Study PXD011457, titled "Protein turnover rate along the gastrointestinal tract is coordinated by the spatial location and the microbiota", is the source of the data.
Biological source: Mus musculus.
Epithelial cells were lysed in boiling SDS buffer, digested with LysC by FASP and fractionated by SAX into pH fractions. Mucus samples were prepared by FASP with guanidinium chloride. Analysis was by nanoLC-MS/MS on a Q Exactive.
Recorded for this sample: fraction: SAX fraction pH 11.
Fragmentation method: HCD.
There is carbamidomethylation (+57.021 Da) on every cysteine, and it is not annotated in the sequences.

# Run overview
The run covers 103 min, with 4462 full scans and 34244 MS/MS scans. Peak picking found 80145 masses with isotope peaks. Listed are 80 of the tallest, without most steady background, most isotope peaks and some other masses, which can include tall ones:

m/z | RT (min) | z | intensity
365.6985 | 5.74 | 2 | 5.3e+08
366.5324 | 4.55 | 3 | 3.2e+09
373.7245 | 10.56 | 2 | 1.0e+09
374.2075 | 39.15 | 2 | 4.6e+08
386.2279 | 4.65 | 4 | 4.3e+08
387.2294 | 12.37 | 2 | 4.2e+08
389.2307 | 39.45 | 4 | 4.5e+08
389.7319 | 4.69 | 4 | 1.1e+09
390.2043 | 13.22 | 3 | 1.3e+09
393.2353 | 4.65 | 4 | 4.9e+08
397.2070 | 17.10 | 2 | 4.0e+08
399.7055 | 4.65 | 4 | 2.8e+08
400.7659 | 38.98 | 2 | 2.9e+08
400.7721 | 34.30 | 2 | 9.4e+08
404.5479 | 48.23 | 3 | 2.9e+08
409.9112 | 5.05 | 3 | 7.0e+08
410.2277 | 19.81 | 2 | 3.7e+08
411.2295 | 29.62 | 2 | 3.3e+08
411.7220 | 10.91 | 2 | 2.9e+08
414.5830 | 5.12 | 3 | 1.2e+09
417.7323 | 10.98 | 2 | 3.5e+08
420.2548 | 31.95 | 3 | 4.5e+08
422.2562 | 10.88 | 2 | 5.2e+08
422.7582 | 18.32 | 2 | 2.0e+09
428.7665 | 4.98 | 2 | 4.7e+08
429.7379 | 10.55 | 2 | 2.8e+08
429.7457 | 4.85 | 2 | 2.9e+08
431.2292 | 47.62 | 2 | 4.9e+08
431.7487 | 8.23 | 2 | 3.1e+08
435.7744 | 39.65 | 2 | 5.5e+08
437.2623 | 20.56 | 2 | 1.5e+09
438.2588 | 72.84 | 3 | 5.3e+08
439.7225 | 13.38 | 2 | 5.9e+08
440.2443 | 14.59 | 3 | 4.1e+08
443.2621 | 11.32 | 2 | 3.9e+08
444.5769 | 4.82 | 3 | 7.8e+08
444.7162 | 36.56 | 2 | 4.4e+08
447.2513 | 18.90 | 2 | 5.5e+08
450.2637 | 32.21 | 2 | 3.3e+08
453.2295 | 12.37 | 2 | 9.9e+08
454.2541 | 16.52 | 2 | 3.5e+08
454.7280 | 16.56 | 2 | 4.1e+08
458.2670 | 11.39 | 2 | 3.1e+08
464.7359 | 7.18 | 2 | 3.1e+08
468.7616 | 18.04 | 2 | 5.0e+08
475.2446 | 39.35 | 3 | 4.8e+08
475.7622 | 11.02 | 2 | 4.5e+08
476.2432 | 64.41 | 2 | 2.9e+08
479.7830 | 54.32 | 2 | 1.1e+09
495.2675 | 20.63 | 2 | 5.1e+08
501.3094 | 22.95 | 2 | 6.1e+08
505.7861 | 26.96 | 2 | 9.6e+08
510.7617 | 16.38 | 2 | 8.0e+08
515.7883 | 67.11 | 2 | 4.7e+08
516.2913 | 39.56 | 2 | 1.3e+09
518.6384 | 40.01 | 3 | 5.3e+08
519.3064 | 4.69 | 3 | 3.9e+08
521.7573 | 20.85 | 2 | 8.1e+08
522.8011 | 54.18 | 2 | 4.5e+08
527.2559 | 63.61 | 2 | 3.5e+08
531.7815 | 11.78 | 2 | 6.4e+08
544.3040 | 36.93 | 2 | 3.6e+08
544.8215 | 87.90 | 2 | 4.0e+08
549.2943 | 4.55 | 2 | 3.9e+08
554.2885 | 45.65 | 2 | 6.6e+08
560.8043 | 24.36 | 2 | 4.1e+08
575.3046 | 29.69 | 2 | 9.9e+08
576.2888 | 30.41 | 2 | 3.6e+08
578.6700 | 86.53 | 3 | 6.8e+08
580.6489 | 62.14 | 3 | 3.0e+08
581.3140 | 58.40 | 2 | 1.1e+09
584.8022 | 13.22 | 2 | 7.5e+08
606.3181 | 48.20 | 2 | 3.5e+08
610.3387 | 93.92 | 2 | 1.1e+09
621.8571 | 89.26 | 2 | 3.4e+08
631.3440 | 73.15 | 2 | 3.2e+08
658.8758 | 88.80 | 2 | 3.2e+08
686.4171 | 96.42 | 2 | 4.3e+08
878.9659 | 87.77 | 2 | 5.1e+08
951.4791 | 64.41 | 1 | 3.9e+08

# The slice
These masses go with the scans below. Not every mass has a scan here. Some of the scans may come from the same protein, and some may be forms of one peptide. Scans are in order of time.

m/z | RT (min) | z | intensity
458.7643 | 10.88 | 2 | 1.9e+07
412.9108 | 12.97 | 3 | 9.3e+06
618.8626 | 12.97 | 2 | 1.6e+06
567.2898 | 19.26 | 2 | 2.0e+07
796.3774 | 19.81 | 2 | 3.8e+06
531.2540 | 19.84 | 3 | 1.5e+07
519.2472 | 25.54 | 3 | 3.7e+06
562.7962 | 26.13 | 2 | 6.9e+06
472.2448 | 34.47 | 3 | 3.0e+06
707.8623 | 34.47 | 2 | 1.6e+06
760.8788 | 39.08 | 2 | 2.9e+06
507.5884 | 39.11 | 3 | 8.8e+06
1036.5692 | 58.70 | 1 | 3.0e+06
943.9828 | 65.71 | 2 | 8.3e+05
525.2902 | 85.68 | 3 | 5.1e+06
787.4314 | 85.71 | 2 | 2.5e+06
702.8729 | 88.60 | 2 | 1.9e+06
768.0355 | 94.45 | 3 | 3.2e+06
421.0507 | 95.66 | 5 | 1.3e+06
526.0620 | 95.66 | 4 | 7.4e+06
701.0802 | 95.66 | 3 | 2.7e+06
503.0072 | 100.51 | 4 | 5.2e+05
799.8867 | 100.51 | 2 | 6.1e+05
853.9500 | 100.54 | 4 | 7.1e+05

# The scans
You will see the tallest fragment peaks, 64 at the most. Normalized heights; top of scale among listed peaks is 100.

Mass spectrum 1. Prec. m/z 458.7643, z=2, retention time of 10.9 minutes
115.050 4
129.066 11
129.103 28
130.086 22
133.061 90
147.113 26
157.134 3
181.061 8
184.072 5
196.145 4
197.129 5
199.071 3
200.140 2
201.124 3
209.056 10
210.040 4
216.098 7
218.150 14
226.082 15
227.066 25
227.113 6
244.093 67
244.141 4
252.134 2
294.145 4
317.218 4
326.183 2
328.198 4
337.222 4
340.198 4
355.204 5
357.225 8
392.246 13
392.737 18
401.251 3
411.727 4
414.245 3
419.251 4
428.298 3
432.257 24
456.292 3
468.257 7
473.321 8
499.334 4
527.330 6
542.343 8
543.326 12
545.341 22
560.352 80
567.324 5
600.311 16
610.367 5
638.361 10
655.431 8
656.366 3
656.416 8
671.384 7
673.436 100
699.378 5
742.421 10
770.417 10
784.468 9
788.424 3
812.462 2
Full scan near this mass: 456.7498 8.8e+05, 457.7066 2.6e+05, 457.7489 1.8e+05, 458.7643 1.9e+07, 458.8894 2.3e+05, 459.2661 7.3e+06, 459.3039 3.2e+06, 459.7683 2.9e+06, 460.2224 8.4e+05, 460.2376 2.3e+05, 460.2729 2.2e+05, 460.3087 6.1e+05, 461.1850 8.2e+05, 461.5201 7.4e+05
Possible peptides:
* DQISRVAK	0.99
Assignments:
  673.436 y6
  560.352 y5
  244.093 b2
  129.103 y1-H2O
  147.113 y1
  227.066 b2-NH3
  130.086 y1-NH3
  392.737 y7-NH3++
  600.311 b5
  226.082 b2-H2O
  218.150 y2
  392.246 y7-H2O++
  543.326 y5-NH3
  742.421 a7
  770.417 b7
  784.468 y7-NH3
  655.431 y6-H2O
  656.416 y6-NH3
  357.225 int. ISR
  542.343 y5-H2O
  473.321 y4
  671.384 a6
  216.098 a2
  699.378 b6
  337.222 y6++
  317.218 y3
  244.141 int. SR
  401.251 y7++
  414.245 int. SRVA
  456.292 y4-NH3
  201.124 y2-NH3
  200.140 y2-H2O

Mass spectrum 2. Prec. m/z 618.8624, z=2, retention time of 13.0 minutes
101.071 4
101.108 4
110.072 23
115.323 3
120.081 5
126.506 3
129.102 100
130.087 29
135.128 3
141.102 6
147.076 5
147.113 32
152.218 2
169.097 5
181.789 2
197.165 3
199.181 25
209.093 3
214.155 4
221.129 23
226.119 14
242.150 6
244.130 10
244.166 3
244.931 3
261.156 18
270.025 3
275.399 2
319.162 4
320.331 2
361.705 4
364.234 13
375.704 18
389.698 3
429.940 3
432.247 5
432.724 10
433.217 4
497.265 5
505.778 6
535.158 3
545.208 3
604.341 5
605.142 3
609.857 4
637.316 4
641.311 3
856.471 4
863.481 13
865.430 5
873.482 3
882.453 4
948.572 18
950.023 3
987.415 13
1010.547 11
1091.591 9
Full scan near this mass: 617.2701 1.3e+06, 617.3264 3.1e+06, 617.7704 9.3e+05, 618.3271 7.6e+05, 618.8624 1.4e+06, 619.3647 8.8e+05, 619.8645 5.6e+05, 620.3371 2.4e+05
Possible peptides:
* LIHARGTNLNK	0.99
Assignments:
  129.102 y1-H2O
  147.113 y1
  130.087 y1-NH3
  199.181 a2
  110.072 imm H
  261.156 y2
  863.481 b8
  364.234 b3
  1010.547 y9
  244.130 y2-NH3
  505.778 y9++
  497.265 y9-NH3++
  432.247 b8++
  101.108 imm K
  856.471 y8-NH3
  609.857 p-H2O++
  873.482 y8

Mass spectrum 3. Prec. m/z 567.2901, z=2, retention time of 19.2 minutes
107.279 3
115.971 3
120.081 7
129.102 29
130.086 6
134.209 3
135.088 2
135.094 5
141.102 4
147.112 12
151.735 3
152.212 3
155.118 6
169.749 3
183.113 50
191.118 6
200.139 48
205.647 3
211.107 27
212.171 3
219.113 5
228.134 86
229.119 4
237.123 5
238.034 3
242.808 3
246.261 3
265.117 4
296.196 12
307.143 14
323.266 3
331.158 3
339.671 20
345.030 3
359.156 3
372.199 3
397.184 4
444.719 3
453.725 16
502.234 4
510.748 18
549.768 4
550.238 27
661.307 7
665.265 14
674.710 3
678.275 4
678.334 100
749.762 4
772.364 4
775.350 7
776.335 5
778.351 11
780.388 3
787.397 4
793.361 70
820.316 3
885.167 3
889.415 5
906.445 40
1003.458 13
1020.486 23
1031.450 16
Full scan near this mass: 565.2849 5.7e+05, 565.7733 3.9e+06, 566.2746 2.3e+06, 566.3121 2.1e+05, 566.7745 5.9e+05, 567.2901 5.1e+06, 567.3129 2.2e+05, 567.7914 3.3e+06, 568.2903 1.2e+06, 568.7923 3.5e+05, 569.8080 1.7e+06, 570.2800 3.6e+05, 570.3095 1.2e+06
Possible peptides:
* LNIDTRNCK	0.99
Assignments:
  678.334 y5
  228.134 b2
  793.361 y6
  200.139 a2
  906.445 y7
  129.102 y1-H2O
  211.107 b2-NH3
  1020.486 y8
  339.671 y5++
  510.748 y8++
  453.725 y7++
  307.143 y2
  1003.458 y8-NH3
  147.112 y1
  775.350 y6-H2O
  661.307 y5-NH3
  130.086 y1-NH3
  889.415 y7-NH3
  776.335 y6-NH3
  397.184 y6++
  229.119 int. ID
  502.234 y8-NH3++
  444.719 y7-H2O++
  372.199 int. TRN
  331.158 y5-NH3++

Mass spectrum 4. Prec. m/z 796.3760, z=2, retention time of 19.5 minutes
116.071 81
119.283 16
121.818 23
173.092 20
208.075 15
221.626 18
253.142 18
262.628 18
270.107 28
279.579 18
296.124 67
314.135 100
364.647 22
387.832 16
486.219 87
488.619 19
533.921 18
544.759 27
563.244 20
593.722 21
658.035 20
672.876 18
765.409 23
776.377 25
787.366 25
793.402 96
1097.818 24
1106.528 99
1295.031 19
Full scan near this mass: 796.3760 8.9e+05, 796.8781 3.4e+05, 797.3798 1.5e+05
Possible peptides:
* QQRHTAAPTDPTDGP	0.90
Assignments:
  314.135 int. PTD
  1106.528 b10
  793.402 b7
  486.219 y5
  116.071 y1
  296.124 int. PTD-H2O
  270.107 y3-H2O
  544.759 b10-H2O++
  776.377 b7-NH3
  787.366 p-H2O++
  765.409 a7
  173.092 y2

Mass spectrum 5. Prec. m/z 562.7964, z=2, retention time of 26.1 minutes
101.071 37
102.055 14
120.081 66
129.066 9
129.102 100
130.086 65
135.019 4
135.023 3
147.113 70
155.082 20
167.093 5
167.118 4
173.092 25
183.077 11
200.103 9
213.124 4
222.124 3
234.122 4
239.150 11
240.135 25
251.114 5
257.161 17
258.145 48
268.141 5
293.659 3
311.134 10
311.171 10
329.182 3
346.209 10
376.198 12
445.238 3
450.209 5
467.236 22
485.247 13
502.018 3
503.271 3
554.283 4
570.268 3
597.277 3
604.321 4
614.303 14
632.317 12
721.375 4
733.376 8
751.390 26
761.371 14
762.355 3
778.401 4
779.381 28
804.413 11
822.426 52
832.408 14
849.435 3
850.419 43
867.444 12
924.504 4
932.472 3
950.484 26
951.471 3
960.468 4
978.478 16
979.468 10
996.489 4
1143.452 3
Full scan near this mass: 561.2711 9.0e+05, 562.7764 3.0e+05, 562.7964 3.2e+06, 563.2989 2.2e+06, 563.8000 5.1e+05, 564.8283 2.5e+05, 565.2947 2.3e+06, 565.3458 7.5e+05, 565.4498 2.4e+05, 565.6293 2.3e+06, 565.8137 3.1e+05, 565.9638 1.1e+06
Possible peptides:
* EAQRFFAQK	0.99
Assignments:
  129.102 y1-H2O
  147.113 y1
  120.081 imm F
  130.086 y1-NH3
  822.426 a7
  258.145 y2-NH3
  850.419 b7
  101.071 imm Q
  779.381 b6
  950.484 a8
  751.390 a6
  173.092 a2
  467.236 b4-H2O
  257.161 y2-H2O
  978.478 b8
  614.303 b5-H2O
  102.055 a1
  832.408 b7-H2O
  761.371 b6-H2O
  485.247 b4
  632.317 b5
  183.077 b2-H2O
  311.134 b3-H2O
  346.209 y3
  200.103 int. AQ
  234.122 b4-H2O++
  924.504 y7
  554.283 p-NH3++
  960.468 b8-H2O
  604.321 a5
  329.182 y3-NH3
  762.355 b6-NH3
  503.271 int. AQRF

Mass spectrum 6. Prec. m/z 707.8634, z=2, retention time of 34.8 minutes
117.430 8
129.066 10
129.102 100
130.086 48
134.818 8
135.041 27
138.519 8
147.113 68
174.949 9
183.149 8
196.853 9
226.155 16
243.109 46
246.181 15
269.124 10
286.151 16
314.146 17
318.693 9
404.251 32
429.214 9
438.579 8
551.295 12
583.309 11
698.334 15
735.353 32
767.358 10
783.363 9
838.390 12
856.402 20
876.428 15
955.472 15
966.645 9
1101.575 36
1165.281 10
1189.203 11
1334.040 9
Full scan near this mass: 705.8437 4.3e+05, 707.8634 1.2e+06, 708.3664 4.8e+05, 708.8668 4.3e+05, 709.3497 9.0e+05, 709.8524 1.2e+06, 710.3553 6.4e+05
Possible peptides:
* AGNAPKDEIDSAVK	0.99
Assignments:
  129.102 y1-H2O
  147.113 y1
  130.086 y1-NH3
  243.109 b3
  1101.575 y10
  404.251 y4
  314.146 b4
  226.155 int. PK
  286.151 a4
  876.428 y8
  698.334 int. PKDEID
  246.181 y2
  551.295 y10++
  583.309 int. PKDEI
  129.066 b2
  783.363 b8

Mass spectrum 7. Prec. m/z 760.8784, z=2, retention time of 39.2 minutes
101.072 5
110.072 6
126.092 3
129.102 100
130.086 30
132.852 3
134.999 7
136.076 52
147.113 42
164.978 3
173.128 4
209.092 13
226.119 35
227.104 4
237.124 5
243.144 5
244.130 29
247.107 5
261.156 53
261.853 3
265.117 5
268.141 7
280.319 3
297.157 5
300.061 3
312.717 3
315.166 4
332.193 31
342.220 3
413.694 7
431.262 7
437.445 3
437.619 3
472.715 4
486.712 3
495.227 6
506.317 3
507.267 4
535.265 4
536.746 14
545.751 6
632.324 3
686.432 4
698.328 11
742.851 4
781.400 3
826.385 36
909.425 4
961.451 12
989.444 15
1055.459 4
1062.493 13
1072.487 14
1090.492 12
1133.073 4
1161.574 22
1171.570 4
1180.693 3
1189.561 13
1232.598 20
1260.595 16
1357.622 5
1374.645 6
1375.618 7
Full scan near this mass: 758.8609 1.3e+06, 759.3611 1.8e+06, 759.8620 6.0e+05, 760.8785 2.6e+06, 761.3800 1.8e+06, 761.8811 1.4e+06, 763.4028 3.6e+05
Possible peptides:
* QRYSYQYTVANK	0.98
Assignments:
  129.102 y1-H2O
  261.156 y2
  136.076 imm Y
  147.113 y1
  826.385 b6
  332.193 y3
  130.086 y1-NH3
  244.130 y2-NH3
  1161.574 a9
  1260.595 b10
  989.444 b7
  1072.487 b8-H2O
  536.746 b8-H2O++
  1189.561 b9
  961.451 a7
  1090.492 b8
  698.328 b5
  431.262 y4
  413.694 b6++
  268.141 b2-NH3
  545.751 b8++
  1374.645 b11
  495.227 b7++
  243.144 y2-H2O
  101.072 a1
  247.107 int. YT-H2O
  265.117 int. YT
  237.124 int. YT-CO
  1357.622 b11-NH3
  535.265 b4
  507.267 a4
  315.166 y3-NH3
  486.712 b7-NH3++

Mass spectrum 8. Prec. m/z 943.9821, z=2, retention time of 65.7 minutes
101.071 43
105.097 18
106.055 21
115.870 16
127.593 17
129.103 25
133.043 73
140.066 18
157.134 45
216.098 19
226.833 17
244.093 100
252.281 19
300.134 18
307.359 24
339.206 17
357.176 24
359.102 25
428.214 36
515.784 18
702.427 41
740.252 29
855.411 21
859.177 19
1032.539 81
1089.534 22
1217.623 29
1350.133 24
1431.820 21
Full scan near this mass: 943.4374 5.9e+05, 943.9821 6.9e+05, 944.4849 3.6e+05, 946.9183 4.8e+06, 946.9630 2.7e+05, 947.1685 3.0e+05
Possible peptides:
* ALQDLENAASGDATVRQK	0.60
Assignments:
  244.093 int. GDA
  1032.539 y10
  157.134 a2
  101.071 imm Q
  702.427 y6
  428.214 b4
  1217.623 y12
  129.103 y1-H2O
  357.176 int. LQD
  855.411 b8
  216.098 int. ASG

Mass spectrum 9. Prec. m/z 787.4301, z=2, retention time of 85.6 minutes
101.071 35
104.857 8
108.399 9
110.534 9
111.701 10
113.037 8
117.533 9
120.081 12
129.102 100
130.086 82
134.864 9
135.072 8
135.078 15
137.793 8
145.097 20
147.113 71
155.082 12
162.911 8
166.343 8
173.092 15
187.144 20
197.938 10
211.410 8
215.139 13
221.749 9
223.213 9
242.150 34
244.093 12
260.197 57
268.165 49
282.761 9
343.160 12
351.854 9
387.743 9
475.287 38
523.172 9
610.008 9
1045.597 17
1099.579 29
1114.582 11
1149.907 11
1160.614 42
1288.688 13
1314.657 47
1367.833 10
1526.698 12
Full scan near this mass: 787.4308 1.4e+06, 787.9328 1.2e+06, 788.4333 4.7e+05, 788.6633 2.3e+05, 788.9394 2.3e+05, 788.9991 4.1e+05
Possible peptides:
* ATIQDVLRSDSQLK	0.99
Assignments:
  129.102 y1-H2O
  130.086 y1-NH3
  147.113 y1
  260.197 y2
  268.165 b3-H2O
  1314.657 b12
  1160.614 y10
  475.287 y4
  101.071 imm Q
  242.150 int. IQ
  1099.579 b10
  187.144 int. TI-CO
  145.097 a2
  1045.597 y9
  173.092 b2
  215.139 int. TI
  1288.688 y11
  343.160 int. QDV
  244.093 int. QD
  155.082 b2-H2O

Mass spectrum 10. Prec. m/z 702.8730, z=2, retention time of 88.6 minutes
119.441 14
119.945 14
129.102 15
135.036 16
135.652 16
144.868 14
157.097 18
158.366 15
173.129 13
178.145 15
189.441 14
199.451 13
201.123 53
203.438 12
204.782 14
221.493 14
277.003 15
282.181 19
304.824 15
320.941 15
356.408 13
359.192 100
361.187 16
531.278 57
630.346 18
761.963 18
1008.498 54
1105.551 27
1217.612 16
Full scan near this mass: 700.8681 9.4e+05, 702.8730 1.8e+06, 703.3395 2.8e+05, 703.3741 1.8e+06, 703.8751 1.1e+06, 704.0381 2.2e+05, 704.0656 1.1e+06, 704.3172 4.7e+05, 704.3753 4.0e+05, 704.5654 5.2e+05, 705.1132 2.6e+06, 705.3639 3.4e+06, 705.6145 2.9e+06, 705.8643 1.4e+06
Possible peptides:
* LSVPSGFSVTAPDK	0.90
Assignments:
  359.192 y3
  531.278 y5
  1008.498 y10
  201.123 b2
  1105.551 y11
  282.181 b3-H2O
  630.346 y6
  129.102 y1-H2O
  173.129 a2

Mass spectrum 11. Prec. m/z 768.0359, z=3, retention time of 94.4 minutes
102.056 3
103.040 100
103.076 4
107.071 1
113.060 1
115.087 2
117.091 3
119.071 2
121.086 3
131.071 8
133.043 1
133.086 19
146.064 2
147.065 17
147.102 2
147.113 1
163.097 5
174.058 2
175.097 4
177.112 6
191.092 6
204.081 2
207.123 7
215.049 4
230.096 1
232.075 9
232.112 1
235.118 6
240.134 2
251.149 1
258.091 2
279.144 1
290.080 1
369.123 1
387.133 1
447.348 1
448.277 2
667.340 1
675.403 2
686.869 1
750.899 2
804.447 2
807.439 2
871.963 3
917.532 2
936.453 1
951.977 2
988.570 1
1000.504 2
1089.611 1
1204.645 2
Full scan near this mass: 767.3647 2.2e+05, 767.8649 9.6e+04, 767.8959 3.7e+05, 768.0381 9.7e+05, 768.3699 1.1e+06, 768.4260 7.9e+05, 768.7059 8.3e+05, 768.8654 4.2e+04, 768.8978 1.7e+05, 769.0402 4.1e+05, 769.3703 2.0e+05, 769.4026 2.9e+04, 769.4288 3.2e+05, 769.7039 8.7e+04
Possible peptides:
* (+42.01)-MEPCELQNELVSAEGRNRK	0.90
Assignments:
  102.056 imm E
  871.963 y15++
  1000.504 y17++
  174.058 b1
  750.899 y13++
  146.064 a1
  807.439 y14++
  951.977 y16++
  147.113 y1
  133.043 imm C(cam)
  686.869 y12++
  667.340 y17+++
Likely interfering peptide: ACVDTALENLSTLK/2 at m/z 767.89, with b2 232.075, y4 448.277, y6 675.403, y7 804.447, y8 917.532, y9 988.570, y10 1089.611, y11 1204.645

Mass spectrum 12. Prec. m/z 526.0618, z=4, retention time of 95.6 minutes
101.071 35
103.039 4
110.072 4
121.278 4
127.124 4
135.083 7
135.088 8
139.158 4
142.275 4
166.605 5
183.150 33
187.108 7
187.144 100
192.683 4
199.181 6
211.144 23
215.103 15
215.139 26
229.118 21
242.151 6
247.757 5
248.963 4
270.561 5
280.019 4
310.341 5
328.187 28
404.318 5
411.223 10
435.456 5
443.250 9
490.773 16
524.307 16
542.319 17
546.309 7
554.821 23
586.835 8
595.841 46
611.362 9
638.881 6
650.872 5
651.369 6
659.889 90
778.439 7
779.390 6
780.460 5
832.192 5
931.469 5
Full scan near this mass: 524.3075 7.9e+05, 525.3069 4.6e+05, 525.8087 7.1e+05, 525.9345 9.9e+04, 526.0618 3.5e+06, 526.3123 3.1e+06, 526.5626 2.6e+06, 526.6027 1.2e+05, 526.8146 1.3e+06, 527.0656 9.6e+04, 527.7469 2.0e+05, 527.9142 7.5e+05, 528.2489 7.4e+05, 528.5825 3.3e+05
Possible peptides:
* TLIDVLQPLIAEHQARRK	0.90
Assignments:
  187.144 a2
  659.889 y11++
  101.071 imm Q
  183.150 int. PL-CO
  328.187 int. IDV
  215.139 b2
  554.821 y9++
  211.144 int. PL
  229.118 int. ID
  542.319 b5
  524.307 b5-H2O
  215.103 int. DV
  443.250 b4
  611.362 y10++
  778.439 y6-NH3
  187.108 int. DV-CO
  546.309 y9-NH3++
  242.151 int. LQ
  780.460 y13++
  110.072 imm H

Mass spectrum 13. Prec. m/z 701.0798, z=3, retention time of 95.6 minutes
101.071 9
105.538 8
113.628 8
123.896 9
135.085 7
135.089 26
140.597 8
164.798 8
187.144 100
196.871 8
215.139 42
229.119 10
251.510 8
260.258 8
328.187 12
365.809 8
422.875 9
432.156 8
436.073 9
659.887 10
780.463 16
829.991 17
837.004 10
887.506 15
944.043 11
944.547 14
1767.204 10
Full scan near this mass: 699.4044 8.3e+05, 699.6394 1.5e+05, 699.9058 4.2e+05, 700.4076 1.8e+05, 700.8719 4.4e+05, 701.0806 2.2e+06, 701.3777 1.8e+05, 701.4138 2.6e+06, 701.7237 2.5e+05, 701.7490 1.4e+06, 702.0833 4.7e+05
The same neutral mass as scan 12, in a different charge state and at about the same time. Recurring here: scan 12's b2, y11++ and y13++.
Possible peptides:
* TLIDVLQPLIAEHQARRK	0.90
Assignments:
  187.144 a2
  215.139 b2
  829.991 y14++
  780.463 y13++
  887.506 y15++
  944.547 y16++ isotope
  328.187 int. IDV
  944.043 y16++
  659.887 y11++
  229.119 int. ID
  101.071 imm Q

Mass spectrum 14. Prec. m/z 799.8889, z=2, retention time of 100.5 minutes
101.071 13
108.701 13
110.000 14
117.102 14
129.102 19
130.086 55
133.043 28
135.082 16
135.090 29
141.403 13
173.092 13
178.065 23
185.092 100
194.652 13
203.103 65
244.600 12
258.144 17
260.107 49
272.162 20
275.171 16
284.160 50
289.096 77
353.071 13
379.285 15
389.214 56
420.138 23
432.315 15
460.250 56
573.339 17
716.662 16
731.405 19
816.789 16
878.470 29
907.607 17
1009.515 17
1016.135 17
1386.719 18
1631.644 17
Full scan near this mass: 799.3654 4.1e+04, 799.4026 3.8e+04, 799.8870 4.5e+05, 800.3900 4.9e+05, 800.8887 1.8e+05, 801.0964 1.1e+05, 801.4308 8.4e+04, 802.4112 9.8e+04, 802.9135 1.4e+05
Possible peptides:
* TTVCQMFSALANQK	0.99
Assignments:
  185.092 b2-H2O
  289.096 int. CQ
  203.103 b2
  389.214 y3
  460.250 y4
  130.086 y1-NH3
  284.160 b3-H2O
  260.107 int. VC
  878.470 y8
  133.043 imm C(cam)
  420.138 int. CQM
  272.162 int. SAL
  129.102 y1-H2O
  731.405 y7
  573.339 y5
  1009.515 y9
  258.144 y2-NH3
  275.171 y2
  101.071 imm Q

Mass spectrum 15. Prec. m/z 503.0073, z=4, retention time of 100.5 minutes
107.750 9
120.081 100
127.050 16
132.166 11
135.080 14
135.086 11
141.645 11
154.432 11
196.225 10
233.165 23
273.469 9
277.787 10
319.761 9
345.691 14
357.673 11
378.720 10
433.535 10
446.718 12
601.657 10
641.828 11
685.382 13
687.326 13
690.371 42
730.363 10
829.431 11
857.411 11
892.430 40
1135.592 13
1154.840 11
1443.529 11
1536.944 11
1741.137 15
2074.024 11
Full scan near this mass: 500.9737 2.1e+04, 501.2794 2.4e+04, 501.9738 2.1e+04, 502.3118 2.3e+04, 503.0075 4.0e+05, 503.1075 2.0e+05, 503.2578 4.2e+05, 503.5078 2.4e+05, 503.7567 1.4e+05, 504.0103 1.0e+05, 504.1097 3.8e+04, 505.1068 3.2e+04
Possible peptides:
* GDGMRGLAVFISDIRNCK	0.60
Assignments:
  120.081 imm F
  690.371 y5
  892.430 y7
  345.691 y5++
  687.326 b7
  446.718 y7++

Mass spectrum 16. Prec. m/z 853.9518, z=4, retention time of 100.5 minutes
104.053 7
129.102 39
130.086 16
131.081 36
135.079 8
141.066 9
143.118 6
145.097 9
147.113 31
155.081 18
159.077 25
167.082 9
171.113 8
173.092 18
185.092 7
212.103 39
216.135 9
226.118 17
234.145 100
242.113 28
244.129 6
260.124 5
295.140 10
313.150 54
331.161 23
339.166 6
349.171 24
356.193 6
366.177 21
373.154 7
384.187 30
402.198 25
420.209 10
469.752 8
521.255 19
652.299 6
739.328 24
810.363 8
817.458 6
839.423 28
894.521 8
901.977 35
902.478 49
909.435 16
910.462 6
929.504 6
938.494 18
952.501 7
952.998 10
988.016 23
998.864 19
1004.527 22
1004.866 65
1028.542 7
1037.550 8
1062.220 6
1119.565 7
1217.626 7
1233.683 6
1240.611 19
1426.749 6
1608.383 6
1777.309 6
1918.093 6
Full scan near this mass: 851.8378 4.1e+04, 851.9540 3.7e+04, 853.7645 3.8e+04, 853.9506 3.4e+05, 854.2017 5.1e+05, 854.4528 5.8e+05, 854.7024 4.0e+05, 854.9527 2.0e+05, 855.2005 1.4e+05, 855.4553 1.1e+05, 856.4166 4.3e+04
Possible peptides:
* ASATAPEVRDLEVVATPVARYPPIVASMTADSK	0.99
Assignments:
  234.145 y2
  1004.866 y28+++ isotope
  313.150 b4-H2O
  902.478 y17++ isotope
  212.103 b3-H2O
  129.102 y1-H2O
  131.081 a2
  901.977 y17++
  147.113 y1
  384.187 b5-H2O
  242.113 int. SAT-H2O
  402.198 b5
  159.077 b2
  739.328 y7
  349.171 y3
  331.161 b4
  988.016 y19++
  1004.527 y28+++
  521.255 y5
  1240.611 b12
  173.092 int. AT
  155.081 int. AT-H2O
  226.118 int. ATA-H2O
  130.086 y1-NH3
  909.435 y9
  952.998 y18++ isotope
  420.209 y4
  145.097 int. AT-CO
  216.135 y2-H2O
  141.066 b2-H2O
  810.363 y8
  1037.550 y20++
  171.113 int. VA
  1119.565 y11
  104.053 imm M
  952.501 y18++
  1028.542 y20-H2O++
  244.129 int. ATA
  143.118 int. VA-CO
  652.299 y6
  260.124 int. SAT

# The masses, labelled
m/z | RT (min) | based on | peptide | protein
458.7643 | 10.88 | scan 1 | DQISRVAK | Etf1
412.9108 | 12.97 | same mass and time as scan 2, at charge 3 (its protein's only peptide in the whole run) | LIHARGTNLNK | Plxnb2 (rests on one peptide)
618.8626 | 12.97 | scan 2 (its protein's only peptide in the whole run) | LIHARGTNLNK | Plxnb2 (rests on one peptide)
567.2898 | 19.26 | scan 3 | LNIDTRNCK | Actr2
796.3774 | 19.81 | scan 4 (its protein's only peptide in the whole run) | QQRHTAAPTDPTDGP | Plp2 (rests on one peptide)
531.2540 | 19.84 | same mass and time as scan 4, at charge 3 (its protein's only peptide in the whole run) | QQRHTAAPTDPTDGP | Plp2 (rests on one peptide)
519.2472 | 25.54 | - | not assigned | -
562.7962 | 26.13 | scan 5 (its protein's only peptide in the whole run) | EAQRFFAQK | Denr (rests on one peptide)
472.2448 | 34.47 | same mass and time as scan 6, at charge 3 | AGNAPKDEIDSAVK | Wars1
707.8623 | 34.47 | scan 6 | AGNAPKDEIDSAVK | Wars1
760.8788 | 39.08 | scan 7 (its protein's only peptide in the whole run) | QRYSYQYTVANK | Ergic1 (rests on one peptide)
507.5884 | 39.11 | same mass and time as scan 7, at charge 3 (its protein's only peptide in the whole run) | QRYSYQYTVANK | Ergic1 (rests on one peptide)
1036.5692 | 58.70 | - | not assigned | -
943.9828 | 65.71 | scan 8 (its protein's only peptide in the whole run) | ALQDLENAASGDATVRQK (uncertain) | Rprd1b, if the peptide is right (rests on one peptide)
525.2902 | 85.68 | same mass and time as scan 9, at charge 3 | ATIQDVLRSDSQLK | Ap2a2
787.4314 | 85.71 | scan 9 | ATIQDVLRSDSQLK | Ap2a2
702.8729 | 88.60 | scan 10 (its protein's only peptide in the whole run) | LSVPSGFSVTAPDK | Slc4a2 (rests on one peptide)
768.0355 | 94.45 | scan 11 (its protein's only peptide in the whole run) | (+42.01)-MEPCELQNELVSAEGRNRK | Rabif (rests on one peptide)
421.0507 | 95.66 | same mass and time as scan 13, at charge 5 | TLIDVLQPLIAEHQARRK | Wars1
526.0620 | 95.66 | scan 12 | TLIDVLQPLIAEHQARRK | Wars1
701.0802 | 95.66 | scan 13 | TLIDVLQPLIAEHQARRK | Wars1
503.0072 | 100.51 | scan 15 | GDGMRGLAVFISDIRNCK (uncertain) | Ap2a2 (or a close relative), if the peptide is right
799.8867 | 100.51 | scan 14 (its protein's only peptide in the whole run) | TTVCQMFSALANQK | Mdn1 (rests on one peptide)
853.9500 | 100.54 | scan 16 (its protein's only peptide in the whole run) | ASATAPEVRDLEVVATPVARYPPIVASMTADSK | Mrps30 (rests on one peptide)

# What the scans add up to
- Scans 6, 12 and 13: 2 peptides of Tryptophan--tRNA ligase, cytoplasmic (Wars1, P32921). These scans cover residues 32-45 and 437-454 of its 481 residues.